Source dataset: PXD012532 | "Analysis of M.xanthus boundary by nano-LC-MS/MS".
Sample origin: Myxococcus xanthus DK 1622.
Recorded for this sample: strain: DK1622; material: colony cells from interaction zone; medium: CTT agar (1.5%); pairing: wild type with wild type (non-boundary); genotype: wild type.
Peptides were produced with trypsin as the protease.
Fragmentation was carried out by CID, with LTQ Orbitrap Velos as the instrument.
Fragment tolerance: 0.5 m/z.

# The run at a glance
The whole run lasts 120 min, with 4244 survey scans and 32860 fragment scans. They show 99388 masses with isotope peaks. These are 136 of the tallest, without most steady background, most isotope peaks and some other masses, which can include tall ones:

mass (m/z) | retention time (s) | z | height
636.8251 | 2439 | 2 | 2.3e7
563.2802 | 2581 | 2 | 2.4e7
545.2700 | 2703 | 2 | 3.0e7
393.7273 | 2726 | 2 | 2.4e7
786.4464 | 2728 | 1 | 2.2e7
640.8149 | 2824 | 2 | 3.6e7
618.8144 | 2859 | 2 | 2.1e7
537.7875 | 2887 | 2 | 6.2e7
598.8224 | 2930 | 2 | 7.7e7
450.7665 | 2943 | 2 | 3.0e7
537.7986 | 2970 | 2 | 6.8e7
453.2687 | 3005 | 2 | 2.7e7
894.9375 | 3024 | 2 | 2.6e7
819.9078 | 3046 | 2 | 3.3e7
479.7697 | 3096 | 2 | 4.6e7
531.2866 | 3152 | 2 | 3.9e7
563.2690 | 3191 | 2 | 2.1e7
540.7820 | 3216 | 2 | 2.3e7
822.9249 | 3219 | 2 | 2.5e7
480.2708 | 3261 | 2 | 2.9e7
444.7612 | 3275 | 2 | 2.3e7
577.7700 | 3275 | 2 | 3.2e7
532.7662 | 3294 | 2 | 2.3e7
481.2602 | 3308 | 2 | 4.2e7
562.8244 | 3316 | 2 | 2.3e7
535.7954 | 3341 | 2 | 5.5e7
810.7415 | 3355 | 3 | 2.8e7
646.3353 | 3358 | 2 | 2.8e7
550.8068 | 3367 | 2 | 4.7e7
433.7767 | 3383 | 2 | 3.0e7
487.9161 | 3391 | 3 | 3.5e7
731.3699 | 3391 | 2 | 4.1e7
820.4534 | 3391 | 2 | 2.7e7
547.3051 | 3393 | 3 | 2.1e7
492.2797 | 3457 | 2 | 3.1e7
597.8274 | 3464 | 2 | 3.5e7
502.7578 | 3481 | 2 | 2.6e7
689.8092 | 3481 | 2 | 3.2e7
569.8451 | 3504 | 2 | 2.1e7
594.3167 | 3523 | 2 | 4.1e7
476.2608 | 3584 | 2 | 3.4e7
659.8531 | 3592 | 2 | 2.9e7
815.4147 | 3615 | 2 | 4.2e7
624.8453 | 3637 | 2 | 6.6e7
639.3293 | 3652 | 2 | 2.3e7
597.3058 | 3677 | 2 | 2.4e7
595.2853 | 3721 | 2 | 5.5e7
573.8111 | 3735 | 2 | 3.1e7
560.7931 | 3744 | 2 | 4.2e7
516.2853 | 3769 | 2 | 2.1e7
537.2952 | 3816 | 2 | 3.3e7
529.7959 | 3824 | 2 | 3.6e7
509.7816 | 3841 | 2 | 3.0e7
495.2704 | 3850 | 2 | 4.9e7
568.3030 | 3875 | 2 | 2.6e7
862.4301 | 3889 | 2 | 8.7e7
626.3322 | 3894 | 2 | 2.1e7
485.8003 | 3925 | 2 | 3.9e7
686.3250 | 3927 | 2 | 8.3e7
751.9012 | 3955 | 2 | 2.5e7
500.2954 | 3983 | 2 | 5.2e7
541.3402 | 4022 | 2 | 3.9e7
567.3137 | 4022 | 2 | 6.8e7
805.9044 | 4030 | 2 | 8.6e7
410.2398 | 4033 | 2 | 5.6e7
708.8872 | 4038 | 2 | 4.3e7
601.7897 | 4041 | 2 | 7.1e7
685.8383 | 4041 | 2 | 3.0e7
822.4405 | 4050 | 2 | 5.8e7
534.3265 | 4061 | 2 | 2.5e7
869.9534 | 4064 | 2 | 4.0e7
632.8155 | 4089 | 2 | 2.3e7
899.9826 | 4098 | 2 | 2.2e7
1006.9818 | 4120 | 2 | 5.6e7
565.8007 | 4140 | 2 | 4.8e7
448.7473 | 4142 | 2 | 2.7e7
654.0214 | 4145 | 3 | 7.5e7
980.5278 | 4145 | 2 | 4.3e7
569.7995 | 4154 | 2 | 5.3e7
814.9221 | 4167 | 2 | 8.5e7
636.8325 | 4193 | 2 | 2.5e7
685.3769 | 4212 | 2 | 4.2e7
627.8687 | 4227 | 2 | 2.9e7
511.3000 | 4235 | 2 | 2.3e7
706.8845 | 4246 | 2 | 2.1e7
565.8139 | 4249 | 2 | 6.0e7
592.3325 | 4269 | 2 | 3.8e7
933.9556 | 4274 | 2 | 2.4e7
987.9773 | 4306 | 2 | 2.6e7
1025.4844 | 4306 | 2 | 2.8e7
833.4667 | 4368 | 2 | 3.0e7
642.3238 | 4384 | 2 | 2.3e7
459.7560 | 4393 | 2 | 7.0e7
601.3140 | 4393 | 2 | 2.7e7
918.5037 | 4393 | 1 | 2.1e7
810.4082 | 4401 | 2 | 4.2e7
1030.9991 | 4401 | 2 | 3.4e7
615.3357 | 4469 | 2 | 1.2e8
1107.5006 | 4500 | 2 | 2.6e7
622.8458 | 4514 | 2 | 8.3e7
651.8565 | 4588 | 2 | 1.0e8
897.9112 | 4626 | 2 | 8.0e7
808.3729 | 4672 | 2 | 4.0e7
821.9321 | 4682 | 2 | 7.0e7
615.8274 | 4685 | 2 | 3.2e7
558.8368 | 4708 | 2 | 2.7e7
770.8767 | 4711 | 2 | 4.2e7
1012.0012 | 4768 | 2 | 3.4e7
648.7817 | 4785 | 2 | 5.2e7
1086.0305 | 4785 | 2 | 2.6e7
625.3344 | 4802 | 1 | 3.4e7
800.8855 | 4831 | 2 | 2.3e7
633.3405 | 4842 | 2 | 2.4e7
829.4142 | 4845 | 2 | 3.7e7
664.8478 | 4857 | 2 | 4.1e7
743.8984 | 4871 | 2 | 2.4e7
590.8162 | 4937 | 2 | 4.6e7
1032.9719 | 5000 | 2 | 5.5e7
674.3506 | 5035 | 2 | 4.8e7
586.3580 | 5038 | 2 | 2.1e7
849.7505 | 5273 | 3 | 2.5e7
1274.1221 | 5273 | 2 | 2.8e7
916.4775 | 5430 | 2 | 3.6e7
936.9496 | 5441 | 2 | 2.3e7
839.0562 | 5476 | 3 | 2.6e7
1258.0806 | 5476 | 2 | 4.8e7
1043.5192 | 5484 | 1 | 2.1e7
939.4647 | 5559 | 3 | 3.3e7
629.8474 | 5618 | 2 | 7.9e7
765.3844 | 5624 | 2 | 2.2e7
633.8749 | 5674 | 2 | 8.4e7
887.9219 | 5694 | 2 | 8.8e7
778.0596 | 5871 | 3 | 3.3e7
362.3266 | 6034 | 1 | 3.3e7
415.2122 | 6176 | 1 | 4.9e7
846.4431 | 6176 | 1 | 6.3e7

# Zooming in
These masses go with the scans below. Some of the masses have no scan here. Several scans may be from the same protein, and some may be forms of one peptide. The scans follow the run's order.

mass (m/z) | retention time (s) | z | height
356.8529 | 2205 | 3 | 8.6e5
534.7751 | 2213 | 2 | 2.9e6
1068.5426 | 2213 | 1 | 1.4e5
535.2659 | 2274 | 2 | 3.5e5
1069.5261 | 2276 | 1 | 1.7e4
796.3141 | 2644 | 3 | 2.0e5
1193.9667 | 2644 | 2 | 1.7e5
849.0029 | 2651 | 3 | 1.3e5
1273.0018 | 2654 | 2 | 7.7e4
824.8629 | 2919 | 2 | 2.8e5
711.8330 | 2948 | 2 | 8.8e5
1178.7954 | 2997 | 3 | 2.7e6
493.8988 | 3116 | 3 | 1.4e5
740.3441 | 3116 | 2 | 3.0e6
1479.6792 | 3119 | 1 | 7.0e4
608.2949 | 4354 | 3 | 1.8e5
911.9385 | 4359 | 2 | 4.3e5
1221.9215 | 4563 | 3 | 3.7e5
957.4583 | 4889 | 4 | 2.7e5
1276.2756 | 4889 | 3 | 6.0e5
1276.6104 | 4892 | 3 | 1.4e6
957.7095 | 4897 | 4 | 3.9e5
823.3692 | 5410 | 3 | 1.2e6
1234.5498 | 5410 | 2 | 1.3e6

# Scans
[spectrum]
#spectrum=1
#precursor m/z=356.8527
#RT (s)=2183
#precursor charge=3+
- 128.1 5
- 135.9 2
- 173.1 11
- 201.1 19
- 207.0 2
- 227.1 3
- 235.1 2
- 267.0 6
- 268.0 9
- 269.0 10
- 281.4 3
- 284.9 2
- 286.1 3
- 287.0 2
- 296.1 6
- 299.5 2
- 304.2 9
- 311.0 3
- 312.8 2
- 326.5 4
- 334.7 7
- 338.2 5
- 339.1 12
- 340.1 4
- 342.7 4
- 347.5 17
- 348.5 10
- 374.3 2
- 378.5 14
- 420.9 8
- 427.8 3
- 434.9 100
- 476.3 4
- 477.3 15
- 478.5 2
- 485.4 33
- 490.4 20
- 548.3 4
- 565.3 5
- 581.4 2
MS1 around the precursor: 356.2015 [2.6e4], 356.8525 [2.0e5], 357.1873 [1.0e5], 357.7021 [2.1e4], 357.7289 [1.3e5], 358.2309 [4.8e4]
Possible peptides:
* VTLAGHADER: 99%
Labelled peaks: 173.1 (a2), 201.1 (b2), 304.2 (y2), 342.7 (y6(2+)), 378.5 (y7(2+)), 434.9 (y8(2+)), 485.4 (y9(2+)), 490.4 (y4)

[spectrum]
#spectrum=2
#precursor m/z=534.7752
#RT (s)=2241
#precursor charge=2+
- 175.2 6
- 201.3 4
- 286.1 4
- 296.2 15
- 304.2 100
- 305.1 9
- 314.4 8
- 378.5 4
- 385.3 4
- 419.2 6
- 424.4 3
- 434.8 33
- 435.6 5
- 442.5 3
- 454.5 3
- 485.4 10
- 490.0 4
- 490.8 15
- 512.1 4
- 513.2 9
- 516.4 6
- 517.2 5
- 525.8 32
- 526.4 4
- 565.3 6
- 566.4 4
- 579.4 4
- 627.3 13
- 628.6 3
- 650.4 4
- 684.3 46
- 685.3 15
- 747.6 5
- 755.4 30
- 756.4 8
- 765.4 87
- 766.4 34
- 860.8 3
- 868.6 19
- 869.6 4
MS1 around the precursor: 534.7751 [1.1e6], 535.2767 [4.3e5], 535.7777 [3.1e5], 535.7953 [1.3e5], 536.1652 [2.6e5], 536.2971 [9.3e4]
Same neutral mass as scan 1, in a different charge state. Shared peaks include scan 1's y2, y8(2+) and y9(2+).
Possible peptides:
* VTLAGHADER: 99%
Labelled peaks: 175.2 (y1), 296.2 (b3-18), 304.2 (y2), 385.3 (b4), 419.2 (y3), 424.4 (b5-18), 434.8 (y8(2+)), 485.4 (y9(2+)), 525.8 (p-18(2+)), 579.4 (b6), 627.3 (y5), 650.4 (b7), 684.3 (y6), 685.3 (y6 iso1), 747.6 (b8-18), 755.4 (y7), 756.4 (y7 iso1), 765.4 (b8), 766.4 (b8 iso1), 868.6 (y8), 869.6 (y8 iso1)

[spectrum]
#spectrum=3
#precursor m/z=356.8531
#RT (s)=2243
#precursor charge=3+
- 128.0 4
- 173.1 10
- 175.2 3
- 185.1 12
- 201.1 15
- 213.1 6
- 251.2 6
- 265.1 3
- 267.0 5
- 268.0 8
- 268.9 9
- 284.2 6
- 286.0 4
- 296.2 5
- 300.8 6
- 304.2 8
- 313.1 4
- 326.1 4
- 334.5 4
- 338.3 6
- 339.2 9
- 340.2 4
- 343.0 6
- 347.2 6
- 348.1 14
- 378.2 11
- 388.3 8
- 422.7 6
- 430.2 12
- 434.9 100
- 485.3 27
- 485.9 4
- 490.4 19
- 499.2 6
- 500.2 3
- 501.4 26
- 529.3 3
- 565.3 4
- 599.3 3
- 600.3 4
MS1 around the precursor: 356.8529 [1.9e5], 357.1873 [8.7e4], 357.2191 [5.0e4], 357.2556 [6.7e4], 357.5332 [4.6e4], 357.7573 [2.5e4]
The same precursor as scan 1. The peaks in common include scan 1's b2, y2, y4, y7(2+), y8(2+) and y9(2+).
Possible peptides:
* VTLAGHADER: 99%
Labelled peaks: 173.1 (a2), 175.2 (y1), 201.1 (b2), 304.2 (y2), 378.2 (y7(2+)), 434.9 (y8(2+)), 485.3 (y9(2+)), 490.4 (y4)

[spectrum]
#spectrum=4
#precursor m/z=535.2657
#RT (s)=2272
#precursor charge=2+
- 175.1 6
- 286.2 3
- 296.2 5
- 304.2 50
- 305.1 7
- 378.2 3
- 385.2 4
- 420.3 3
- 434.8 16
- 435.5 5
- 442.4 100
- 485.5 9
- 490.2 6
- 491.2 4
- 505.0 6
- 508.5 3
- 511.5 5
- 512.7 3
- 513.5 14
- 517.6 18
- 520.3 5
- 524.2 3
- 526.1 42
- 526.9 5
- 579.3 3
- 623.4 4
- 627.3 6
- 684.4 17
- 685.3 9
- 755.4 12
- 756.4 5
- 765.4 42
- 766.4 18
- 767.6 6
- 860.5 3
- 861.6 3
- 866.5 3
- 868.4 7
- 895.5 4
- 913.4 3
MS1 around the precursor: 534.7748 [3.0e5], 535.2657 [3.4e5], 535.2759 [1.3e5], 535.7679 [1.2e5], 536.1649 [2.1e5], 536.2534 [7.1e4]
Possible peptides:
* VTLAGHADER isolated at M+1: 90%
Labelled peaks: 175.1 (y1), 296.2 (b3-18), 304.2 (y2), 378.2 (y7(2+)), 385.2 (b4), 434.8 (y8(2+)), 442.4 (b5), 485.5 (y9(2+)), 490.2 (y4), 526.1 (p-18(2+)), 579.3 (b6), 627.3 (y5), 684.4 (y6), 685.3 (y6 iso1), 755.4 (y7), 756.4 (y7 iso1), 765.4 (b8), 766.4 (b8 iso1), 866.5 (a9), 868.4 (y8)

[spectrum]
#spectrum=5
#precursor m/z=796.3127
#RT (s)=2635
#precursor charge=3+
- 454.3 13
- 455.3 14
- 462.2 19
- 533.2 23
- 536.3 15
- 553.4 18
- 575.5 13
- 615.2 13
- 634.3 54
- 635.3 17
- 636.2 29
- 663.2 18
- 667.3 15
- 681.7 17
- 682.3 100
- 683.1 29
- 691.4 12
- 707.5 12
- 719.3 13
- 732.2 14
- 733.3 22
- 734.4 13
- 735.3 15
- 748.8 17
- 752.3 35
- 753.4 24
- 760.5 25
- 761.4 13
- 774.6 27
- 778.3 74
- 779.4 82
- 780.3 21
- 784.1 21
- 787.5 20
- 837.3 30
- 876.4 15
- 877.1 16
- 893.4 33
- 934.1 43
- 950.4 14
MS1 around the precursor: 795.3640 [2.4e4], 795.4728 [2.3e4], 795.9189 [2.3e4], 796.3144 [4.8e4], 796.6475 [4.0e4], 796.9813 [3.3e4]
Possible peptides:
* SSDC(cam)GEGQEC(cam)QAGQC(cam)VTASAER: 90%
Labelled peaks: 462.2 (y4), 533.2 (y5), 575.5 (y11(2+)), 634.3 (y6), 635.3 (y6 iso1), 636.2 (b6), 719.3 (y13(2+)), 733.3 (y7), 734.4 (y7 iso1), 784.1 (y14(2+)), 876.4 (y16(2+) or y8-17), 893.4 (y8), 950.4 (b9)

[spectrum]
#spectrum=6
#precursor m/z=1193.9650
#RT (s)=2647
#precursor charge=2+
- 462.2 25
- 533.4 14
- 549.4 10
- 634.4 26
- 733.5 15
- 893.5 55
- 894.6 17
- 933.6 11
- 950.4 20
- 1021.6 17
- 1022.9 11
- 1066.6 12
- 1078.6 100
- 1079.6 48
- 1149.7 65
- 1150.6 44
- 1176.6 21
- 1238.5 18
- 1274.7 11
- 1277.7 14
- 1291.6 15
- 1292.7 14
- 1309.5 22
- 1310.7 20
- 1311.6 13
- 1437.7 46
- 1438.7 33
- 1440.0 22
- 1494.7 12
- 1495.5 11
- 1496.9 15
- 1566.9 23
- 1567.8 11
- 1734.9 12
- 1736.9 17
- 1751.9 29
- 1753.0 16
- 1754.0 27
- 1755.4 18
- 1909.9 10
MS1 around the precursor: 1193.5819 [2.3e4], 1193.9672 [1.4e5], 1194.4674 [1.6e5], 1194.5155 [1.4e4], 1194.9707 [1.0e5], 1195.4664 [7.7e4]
Same neutral mass as scan 5, at another charge and at about the same time. The peaks in common include that scan's b9, y4, y5, y6, y7 and y8.
Possible peptides:
* SSDC(cam)GEGQEC(cam)QAGQC(cam)VTASAER: 99%
Labelled peaks: 462.2 (y4), 533.4 (y5), 634.4 (y6), 733.5 (y7), 893.5 (y8), 894.6 (y8 iso1), 950.4 (b9), 1021.6 (y9), 1078.6 (y10), 1079.6 (y10 iso1), 1149.7 (y11), 1150.6 (y11 iso1), 1238.5 (b11), 1277.7 (y12), 1291.6 (b12-18), 1292.7 (b12-18 iso1), 1309.5 (b12), 1310.7 (b12 iso1), 1437.7 (y13), 1438.7 (y13 iso1), 1494.7 (b14), 1566.9 (y14), 1567.8 (y14 iso1), 1751.9 (y16), 1753.0 (y16 iso1)

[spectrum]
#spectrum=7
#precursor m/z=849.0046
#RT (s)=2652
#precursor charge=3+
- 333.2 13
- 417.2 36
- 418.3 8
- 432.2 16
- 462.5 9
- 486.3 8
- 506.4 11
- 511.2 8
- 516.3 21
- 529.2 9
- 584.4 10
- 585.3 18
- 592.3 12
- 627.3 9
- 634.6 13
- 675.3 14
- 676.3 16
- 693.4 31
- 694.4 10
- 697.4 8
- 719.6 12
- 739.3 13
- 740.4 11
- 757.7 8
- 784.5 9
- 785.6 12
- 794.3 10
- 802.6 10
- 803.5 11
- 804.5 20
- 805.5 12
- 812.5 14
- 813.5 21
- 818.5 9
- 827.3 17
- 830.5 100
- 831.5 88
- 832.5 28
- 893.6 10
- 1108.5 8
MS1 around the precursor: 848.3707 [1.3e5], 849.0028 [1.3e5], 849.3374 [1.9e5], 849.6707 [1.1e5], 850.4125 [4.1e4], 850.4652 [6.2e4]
Compared with scan 5, this peptide measures about 158.08 Da heavier. Shared peaks include scan 5's y8 and y13(2+). Shifted by that mass: that scan's b6 to 794.3 (b8 here), b9 to 1108.5 (b11 here).
Possible peptides:
* ASSSDC(cam)GEGQEC(cam)QAGQC(cam)VTASAER: 85%
Labelled peaks: 333.2 (b4), 511.2 (y9(2+)), 516.3 (y5-17), 634.6 (b12(2+)), 719.6 (y13(2+)), 794.3 (b8), 827.3 (b16(2+)), 893.6 (y8), 1108.5 (b11)

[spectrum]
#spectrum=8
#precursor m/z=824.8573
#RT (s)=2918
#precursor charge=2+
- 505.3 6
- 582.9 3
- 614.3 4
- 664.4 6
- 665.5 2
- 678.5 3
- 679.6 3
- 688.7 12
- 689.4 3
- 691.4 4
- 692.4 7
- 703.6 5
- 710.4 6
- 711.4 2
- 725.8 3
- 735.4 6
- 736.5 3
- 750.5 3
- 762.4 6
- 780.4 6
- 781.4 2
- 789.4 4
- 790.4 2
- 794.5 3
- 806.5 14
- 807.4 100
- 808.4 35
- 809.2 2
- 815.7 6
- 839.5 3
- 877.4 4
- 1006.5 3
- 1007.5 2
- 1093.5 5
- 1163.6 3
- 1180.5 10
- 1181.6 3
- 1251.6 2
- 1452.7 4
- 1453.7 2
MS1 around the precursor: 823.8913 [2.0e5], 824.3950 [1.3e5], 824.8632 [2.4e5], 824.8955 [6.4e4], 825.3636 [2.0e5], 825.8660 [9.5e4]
Possible peptides:
* PVNSASSEDAWSENR: 90%
Labelled peaks: 505.3 (y4), 691.4 (y5), 762.4 (y6), 877.4 (y7), 1006.5 (y8), 1007.5 (y8 iso1), 1093.5 (y9), 1180.5 (y10), 1181.6 (y10 iso1), 1251.6 (y11), 1452.7 (y13), 1453.7 (y13 iso1)

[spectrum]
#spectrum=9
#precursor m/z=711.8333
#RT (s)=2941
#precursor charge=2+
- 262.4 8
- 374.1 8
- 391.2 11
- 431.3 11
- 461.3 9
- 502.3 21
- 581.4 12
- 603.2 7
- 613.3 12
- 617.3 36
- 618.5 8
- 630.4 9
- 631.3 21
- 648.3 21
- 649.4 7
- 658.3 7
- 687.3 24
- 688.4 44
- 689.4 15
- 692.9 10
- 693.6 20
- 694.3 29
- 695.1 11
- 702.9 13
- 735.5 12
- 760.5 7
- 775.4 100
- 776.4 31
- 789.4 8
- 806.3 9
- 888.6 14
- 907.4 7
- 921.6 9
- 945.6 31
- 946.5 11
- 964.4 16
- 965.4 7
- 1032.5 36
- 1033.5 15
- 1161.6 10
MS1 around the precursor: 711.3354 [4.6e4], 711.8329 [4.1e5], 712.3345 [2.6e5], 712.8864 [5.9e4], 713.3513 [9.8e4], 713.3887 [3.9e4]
Possible peptides:
* FNESGLSADAQQR: 99%
Labelled peaks: 262.4 (b2), 374.1 (b3-17), 391.2 (b3), 431.3 (y3), 461.3 (b4-17), 502.3 (y4), 581.4 (y11(2+)), 617.3 (y5), 618.5 (y5 iso1), 630.4 (b6-18), 631.3 (b6-17), 648.3 (b6), 649.4 (b6 iso1), 688.4 (y6), 689.4 (y6 iso1), 702.9 (p-18(2+)), 735.5 (b7), 775.4 (y7), 776.4 (y7 iso1), 789.4 (b8-17), 806.3 (b8), 888.6 (y8), 945.6 (y9), 946.5 (y9 iso1), 1032.5 (y10), 1033.5 (y10 iso1), 1161.6 (y11)

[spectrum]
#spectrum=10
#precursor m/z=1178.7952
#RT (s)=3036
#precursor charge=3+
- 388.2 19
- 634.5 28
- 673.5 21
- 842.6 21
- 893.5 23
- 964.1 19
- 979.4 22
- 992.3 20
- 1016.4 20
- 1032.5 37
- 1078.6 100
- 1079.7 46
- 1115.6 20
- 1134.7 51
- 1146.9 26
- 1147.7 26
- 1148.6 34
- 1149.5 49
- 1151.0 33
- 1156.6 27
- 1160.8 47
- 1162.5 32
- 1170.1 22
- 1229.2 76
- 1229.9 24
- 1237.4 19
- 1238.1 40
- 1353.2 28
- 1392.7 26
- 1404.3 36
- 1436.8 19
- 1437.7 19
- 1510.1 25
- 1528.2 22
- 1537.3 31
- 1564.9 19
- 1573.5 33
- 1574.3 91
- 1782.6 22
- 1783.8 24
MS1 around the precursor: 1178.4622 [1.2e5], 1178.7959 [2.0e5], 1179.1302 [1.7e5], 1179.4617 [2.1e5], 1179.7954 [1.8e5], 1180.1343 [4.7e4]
Compared with scan 6, this peptide measures about 1147.45 Da heavier. Recurring here: that scan's y6, y8, y10 and y11.
Possible peptides:
* C(cam)QVPENTC(cam)ASSSDC(cam)GEGQ(deam)EC(cam)QAGQC(cam)VTASAER: 60%
* C(cam)QVPENTC(cam)ASSSDC(cam)GEGQEC(cam)QAGQC(cam)VTASAER isolated at M+1: 10%
Either deamidation, or the instrument picked a heavier isotope.
Labelled peaks for the first candidate: 388.2 (b3), 634.5 (y6), 893.5 (y8), 1032.5 (a9), 1078.6 (y10), 1079.7 (y10 iso1), 1149.5 (y11), 1151.0 (y21(2+)), 1229.2 (b22(2+)), 1238.1 (y23(2+)), 1392.7 (b25-18(2+)), 1404.3 (y26(2+)), 1436.8 (b13), 1528.2 (b28-18(2+)), 1537.3 (b28(2+)), 1574.3 (y29(2+)), 1782.6 (b16), 1783.8 (b16 iso1)

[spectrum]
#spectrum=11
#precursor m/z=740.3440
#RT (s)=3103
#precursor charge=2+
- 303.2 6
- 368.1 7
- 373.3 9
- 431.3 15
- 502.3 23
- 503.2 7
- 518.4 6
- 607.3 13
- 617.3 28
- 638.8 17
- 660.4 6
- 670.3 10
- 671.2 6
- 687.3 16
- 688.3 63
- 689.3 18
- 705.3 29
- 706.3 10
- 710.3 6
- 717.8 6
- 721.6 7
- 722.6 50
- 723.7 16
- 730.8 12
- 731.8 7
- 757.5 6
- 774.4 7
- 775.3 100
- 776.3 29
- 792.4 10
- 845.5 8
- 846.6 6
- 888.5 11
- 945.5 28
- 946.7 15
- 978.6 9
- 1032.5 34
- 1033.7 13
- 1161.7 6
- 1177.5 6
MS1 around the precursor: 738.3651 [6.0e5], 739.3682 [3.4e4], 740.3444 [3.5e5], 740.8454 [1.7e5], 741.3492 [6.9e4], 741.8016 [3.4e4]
Against scan 9, this peptide measures about 57.02 Da heavier. Recurring here: scan 9's y3, y4, y5, y6, y7, y8, y9 and y10. Moved by the same mass: that scan's b6 to 705.3 (b7 here), b7 to 792.4 (b8 here).
Possible peptides:
* GFNESGLSADAQQR: 99%
Labelled peaks: 303.2 (y2), 431.3 (y3), 502.3 (y4), 503.2 (y4 iso1), 617.3 (y5), 638.8 (y12(2+)), 670.3 (y6-18), 687.3 (b7-18), 688.3 (y6), 689.3 (y6 iso1), 705.3 (b7), 706.3 (b7 iso1), 757.5 (y7-18), 774.4 (b8-18), 775.3 (y7), 776.3 (y7 iso1), 792.4 (b8), 888.5 (y8), 945.5 (y9), 946.7 (y9 iso1), 1032.5 (y10), 1177.5 (b12)

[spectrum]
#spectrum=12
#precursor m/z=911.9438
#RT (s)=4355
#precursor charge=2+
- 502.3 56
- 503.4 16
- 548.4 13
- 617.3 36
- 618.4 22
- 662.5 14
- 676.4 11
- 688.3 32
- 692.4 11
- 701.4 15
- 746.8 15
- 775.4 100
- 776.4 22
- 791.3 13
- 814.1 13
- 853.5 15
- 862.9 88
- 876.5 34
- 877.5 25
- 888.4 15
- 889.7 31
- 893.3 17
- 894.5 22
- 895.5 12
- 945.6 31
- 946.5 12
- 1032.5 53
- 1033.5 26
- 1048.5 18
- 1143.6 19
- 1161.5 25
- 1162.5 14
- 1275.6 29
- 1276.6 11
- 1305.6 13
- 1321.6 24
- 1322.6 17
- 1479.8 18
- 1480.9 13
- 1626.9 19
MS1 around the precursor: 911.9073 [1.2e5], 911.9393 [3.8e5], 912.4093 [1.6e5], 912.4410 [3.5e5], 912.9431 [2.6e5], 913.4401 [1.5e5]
Against scan 11, this peptide measures about 343.20 Da heavier. The peaks in common include that scan's y4, y5, y6, y7, y8, y9 and y10. Moved by the same mass: scan 11's b7 to 1048.5 (b10 here).
Possible peptides:
* VPFGFNESGLSADAQQR: 99%
Labelled peaks: 502.3 (y4), 503.4 (y4 iso1), 548.4 (b5), 617.3 (y5), 662.5 (b6), 688.3 (y6), 775.4 (y7), 776.4 (y7 iso1), 791.3 (b7), 814.1 (y15(2+)), 853.5 (y16-18(2+)), 888.4 (y8), 945.6 (y9), 946.5 (y9 iso1), 1032.5 (y10), 1033.5 (y10 iso1), 1048.5 (b10), 1143.6 (y11-18), 1161.5 (y11), 1162.5 (y11 iso1), 1275.6 (y12), 1276.6 (y12 iso1), 1321.6 (b13), 1322.6 (b13 iso1), 1479.8 (y14), 1480.9 (y14 iso1), 1626.9 (y15)

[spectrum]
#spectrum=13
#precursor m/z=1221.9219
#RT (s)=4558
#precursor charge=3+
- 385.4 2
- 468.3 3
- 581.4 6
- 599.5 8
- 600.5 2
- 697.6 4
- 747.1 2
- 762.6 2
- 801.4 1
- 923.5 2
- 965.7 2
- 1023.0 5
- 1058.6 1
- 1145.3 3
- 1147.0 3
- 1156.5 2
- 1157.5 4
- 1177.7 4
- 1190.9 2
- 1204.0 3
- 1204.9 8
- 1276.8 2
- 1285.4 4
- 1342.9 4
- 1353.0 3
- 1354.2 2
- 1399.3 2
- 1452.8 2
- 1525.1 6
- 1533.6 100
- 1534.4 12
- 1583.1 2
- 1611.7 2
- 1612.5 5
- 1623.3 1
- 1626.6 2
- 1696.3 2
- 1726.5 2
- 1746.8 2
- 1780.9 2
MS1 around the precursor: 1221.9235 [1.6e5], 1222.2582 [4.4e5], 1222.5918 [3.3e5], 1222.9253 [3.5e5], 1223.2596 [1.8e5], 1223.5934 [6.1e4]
Possible peptides:
* LTDLGVPASQLGTVGYGETRPVNSASSEDAWSENR: 60%
Labelled peaks: 581.4 (b6-18), 599.5 (b6), 600.5 (b6 iso1), 762.6 (y6), 1023.0 (y29(3+)), 1285.4 (y24(2+)), 1353.0 (b14), 1354.2 (b14 iso1), 1452.8 (y13), 1533.6 (y29(2+)), 1583.1 (y30(2+))

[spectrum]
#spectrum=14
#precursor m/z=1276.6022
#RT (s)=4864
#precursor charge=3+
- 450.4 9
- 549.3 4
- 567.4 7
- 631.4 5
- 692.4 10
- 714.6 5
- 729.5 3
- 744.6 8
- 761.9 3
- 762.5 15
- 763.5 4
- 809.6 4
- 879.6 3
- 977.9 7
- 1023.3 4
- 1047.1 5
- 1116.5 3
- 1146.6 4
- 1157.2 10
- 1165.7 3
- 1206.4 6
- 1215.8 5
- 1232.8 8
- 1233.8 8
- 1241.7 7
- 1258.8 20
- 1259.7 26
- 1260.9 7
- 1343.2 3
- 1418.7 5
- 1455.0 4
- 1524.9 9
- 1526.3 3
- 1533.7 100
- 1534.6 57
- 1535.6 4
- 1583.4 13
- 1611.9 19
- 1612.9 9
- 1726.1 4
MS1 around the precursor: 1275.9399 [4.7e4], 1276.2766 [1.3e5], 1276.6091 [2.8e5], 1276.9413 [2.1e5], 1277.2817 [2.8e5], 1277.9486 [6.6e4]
Possible peptides:
* YLTDLGVPASQLGTVGYGETRPVNSASSEDAWSEN(deam)R: 75%
* YLTDLGVPASQLGTVGYGETRPVNSASSEDAWSENR(cit): 5%
Positional isomers that this scan does not fully resolve.
Labelled peaks for the first candidate: 692.4 (y5), 744.6 (b7-18), 762.5 (b7), 1047.1 (y19(2+)), 1157.2 (y21(2+)), 1241.7 (b12-17), 1258.8 (b12), 1533.7 (y29(2+) or b30(2+)), 1583.4 (y30(2+)), 1611.9 (y31(2+)), 1726.1 (y33(2+))

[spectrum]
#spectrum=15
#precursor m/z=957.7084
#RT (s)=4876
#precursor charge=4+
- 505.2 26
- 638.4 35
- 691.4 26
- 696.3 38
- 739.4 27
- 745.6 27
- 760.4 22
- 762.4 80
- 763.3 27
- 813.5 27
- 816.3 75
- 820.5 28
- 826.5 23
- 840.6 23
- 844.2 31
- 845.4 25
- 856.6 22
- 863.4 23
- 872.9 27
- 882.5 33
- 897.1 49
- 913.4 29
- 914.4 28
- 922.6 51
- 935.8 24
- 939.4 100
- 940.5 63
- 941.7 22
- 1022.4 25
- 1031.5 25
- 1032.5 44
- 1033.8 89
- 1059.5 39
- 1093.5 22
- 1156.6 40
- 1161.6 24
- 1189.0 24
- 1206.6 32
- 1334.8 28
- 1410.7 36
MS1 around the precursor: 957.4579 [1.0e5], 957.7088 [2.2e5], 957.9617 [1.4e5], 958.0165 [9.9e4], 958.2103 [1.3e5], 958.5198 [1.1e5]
Possible peptides:
* YLTDLGVPASQLGTVGYGETRPVNSASSEDAWSENR isolated at M+1: 15%
* YLTDLGVPASQLGTVGYGETRPVN(deam)SASSEDAWSENR: 10%
Labelled peaks for the first candidate: 505.2 (y4), 691.4 (y5), 762.4 (y6 or b7), 897.1 (b18(2+)), 1093.5 (y9), 1156.6 (y21(2+))

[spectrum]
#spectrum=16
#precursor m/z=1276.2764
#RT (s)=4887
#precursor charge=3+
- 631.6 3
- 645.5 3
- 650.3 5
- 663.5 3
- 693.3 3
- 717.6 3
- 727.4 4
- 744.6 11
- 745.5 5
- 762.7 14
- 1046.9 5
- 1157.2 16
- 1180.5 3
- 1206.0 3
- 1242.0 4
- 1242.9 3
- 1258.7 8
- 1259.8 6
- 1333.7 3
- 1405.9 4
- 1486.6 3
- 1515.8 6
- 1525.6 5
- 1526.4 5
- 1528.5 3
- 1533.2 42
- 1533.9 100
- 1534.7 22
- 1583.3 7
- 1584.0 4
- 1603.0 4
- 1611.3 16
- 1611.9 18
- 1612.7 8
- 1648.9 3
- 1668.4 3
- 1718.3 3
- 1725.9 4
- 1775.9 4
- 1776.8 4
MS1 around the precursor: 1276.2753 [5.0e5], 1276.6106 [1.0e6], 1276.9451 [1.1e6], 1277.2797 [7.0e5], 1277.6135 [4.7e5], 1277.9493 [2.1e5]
Possible peptides:
* YLTDLGVPASQLGTVGYGETRPVNSASSEDAWSENR: 90%
Labelled peaks: 645.5 (b6-18), 663.5 (b6), 744.6 (b7-18 or y6-18), 762.7 (b7 or y6), 1046.9 (y19(2+)), 1180.5 (y10), 1258.7 (b12), 1259.8 (b12 iso1), 1405.9 (y26(2+)), 1515.8 (b15), 1533.2 (y29(2+) or b30(2+)), 1611.3 (y31(2+)), 1648.9 (y15)

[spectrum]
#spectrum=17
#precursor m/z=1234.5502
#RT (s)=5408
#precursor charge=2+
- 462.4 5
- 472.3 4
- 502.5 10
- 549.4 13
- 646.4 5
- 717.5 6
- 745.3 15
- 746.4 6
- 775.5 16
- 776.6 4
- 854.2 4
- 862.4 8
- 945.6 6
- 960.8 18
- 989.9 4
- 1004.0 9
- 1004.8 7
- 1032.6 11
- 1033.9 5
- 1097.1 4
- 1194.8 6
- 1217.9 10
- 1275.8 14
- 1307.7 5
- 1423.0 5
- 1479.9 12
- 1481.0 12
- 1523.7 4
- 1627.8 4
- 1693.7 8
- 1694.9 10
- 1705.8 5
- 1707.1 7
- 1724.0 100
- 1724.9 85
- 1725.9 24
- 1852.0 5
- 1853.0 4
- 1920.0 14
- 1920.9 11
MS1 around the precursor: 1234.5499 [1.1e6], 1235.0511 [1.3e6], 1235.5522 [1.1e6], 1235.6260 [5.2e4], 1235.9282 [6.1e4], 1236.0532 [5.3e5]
Against scan 12, the neutral mass is about 645.21 Da heavier. Shared peaks include scan 12's y4, y7, y9, y10, y12 and y14. Moved by the same mass: scan 12's b6 to 1307.7 (b11 here), b10 to 1693.7 (b15 here).
Possible peptides:
* C(cam)DWSPVPFGFNESGLSADAQQR: 99%
Labelled peaks: 462.4 (b3), 502.5 (y4), 549.4 (b4), 646.4 (b5), 717.5 (a6), 745.3 (b6), 746.4 (b6 iso1), 775.5 (y7), 776.6 (y7 iso1), 945.6 (y9), 960.8 (y18(2+)), 1004.0 (y19(2+)), 1032.6 (y10), 1097.1 (y20(2+)), 1275.8 (y12), 1307.7 (b11), 1423.0 (y13), 1479.9 (y14), 1481.0 (y14 iso1), 1523.7 (b13), 1693.7 (b15), 1705.8 (y16-18), 1707.1 (y16-17), 1724.0 (y16), 1724.9 (y16 iso1), 1852.0 (b17), 1853.0 (b17 iso1), 1920.0 (y18), 1920.9 (y18 iso1)

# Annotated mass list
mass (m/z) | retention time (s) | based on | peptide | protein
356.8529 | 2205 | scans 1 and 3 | VTLAGHADER | OmpA family protein (Q1D218)
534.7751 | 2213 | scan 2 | VTLAGHADER | OmpA family protein (Q1D218)
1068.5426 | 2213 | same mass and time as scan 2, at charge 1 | VTLAGHADER | OmpA family protein (Q1D218)
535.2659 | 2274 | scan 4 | VTLAGHADER isolated at M+1 | OmpA family protein (Q1D218)
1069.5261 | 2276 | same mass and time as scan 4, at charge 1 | VTLAGHADER isolated at M+1 | OmpA family protein (Q1D218)
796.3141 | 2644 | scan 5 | SSDC(cam)GEGQEC(cam)QAGQC(cam)VTASAER | OmpA family protein (Q1D218)
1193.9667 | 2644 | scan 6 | SSDC(cam)GEGQEC(cam)QAGQC(cam)VTASAER | OmpA family protein (Q1D218)
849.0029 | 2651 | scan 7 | ASSSDC(cam)GEGQEC(cam)QAGQC(cam)VTASAER | OmpA family protein (Q1D218)
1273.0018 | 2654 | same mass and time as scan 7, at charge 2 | ASSSDC(cam)GEGQEC(cam)QAGQC(cam)VTASAER | OmpA family protein (Q1D218)
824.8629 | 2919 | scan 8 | PVNSASSEDAWSENR | OmpA family protein (Q1D218)
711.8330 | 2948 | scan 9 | FNESGLSADAQQR | OmpA family protein (Q1D218)
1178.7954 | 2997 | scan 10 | C(cam)QVPENTC(cam)ASSSDC(cam)GEGQ(deam)EC(cam)QAGQC(cam)VTASAER (uncertain) | OmpA family protein (Q1D218), if the peptide is right
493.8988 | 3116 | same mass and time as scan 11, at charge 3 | GFNESGLSADAQQR | OmpA family protein (Q1D218)
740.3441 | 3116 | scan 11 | GFNESGLSADAQQR | OmpA family protein (Q1D218)
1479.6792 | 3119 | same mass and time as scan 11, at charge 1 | GFNESGLSADAQQR | OmpA family protein (Q1D218)
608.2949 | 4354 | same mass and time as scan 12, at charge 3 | VPFGFNESGLSADAQQR | OmpA family protein (Q1D218)
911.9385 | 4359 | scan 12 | VPFGFNESGLSADAQQR | OmpA family protein (Q1D218)
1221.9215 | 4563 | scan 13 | LTDLGVPASQLGTVGYGETRPVNSASSEDAWSENR (uncertain) | OmpA family protein (Q1D218), if the peptide is right
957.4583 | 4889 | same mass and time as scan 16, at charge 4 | YLTDLGVPASQLGTVGYGETRPVNSASSEDAWSENR | OmpA family protein (Q1D218)
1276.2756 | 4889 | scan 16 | YLTDLGVPASQLGTVGYGETRPVNSASSEDAWSENR | OmpA family protein (Q1D218)
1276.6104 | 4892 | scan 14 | YLTDLGVPASQLGTVGYGETRPVNSASSEDAWSEN(deam)R (uncertain) | OmpA family protein (Q1D218), if the peptide is right
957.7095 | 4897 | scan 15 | YLTDLGVPASQLGTVGYGETRPVNSASSEDAWSENR isolated at M+1 (only a guess) | OmpA family protein (Q1D218), if the peptide is right
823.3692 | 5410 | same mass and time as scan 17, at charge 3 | C(cam)DWSPVPFGFNESGLSADAQQR | OmpA family protein (Q1D218)
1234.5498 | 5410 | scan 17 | C(cam)DWSPVPFGFNESGLSADAQQR | OmpA family protein (Q1D218)

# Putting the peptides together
- Scans 1, 2, 3, 4, 5, 6, 7, 8, 9, 11, 12, 16 and 17: 9 peptides of OmpA family protein (MXAN_5152, Q1D218). These scans cover residues 119-164, 179-188 and 208-243 of its 249 residues. Scans 10, 13, 14 and 15 may belong here too.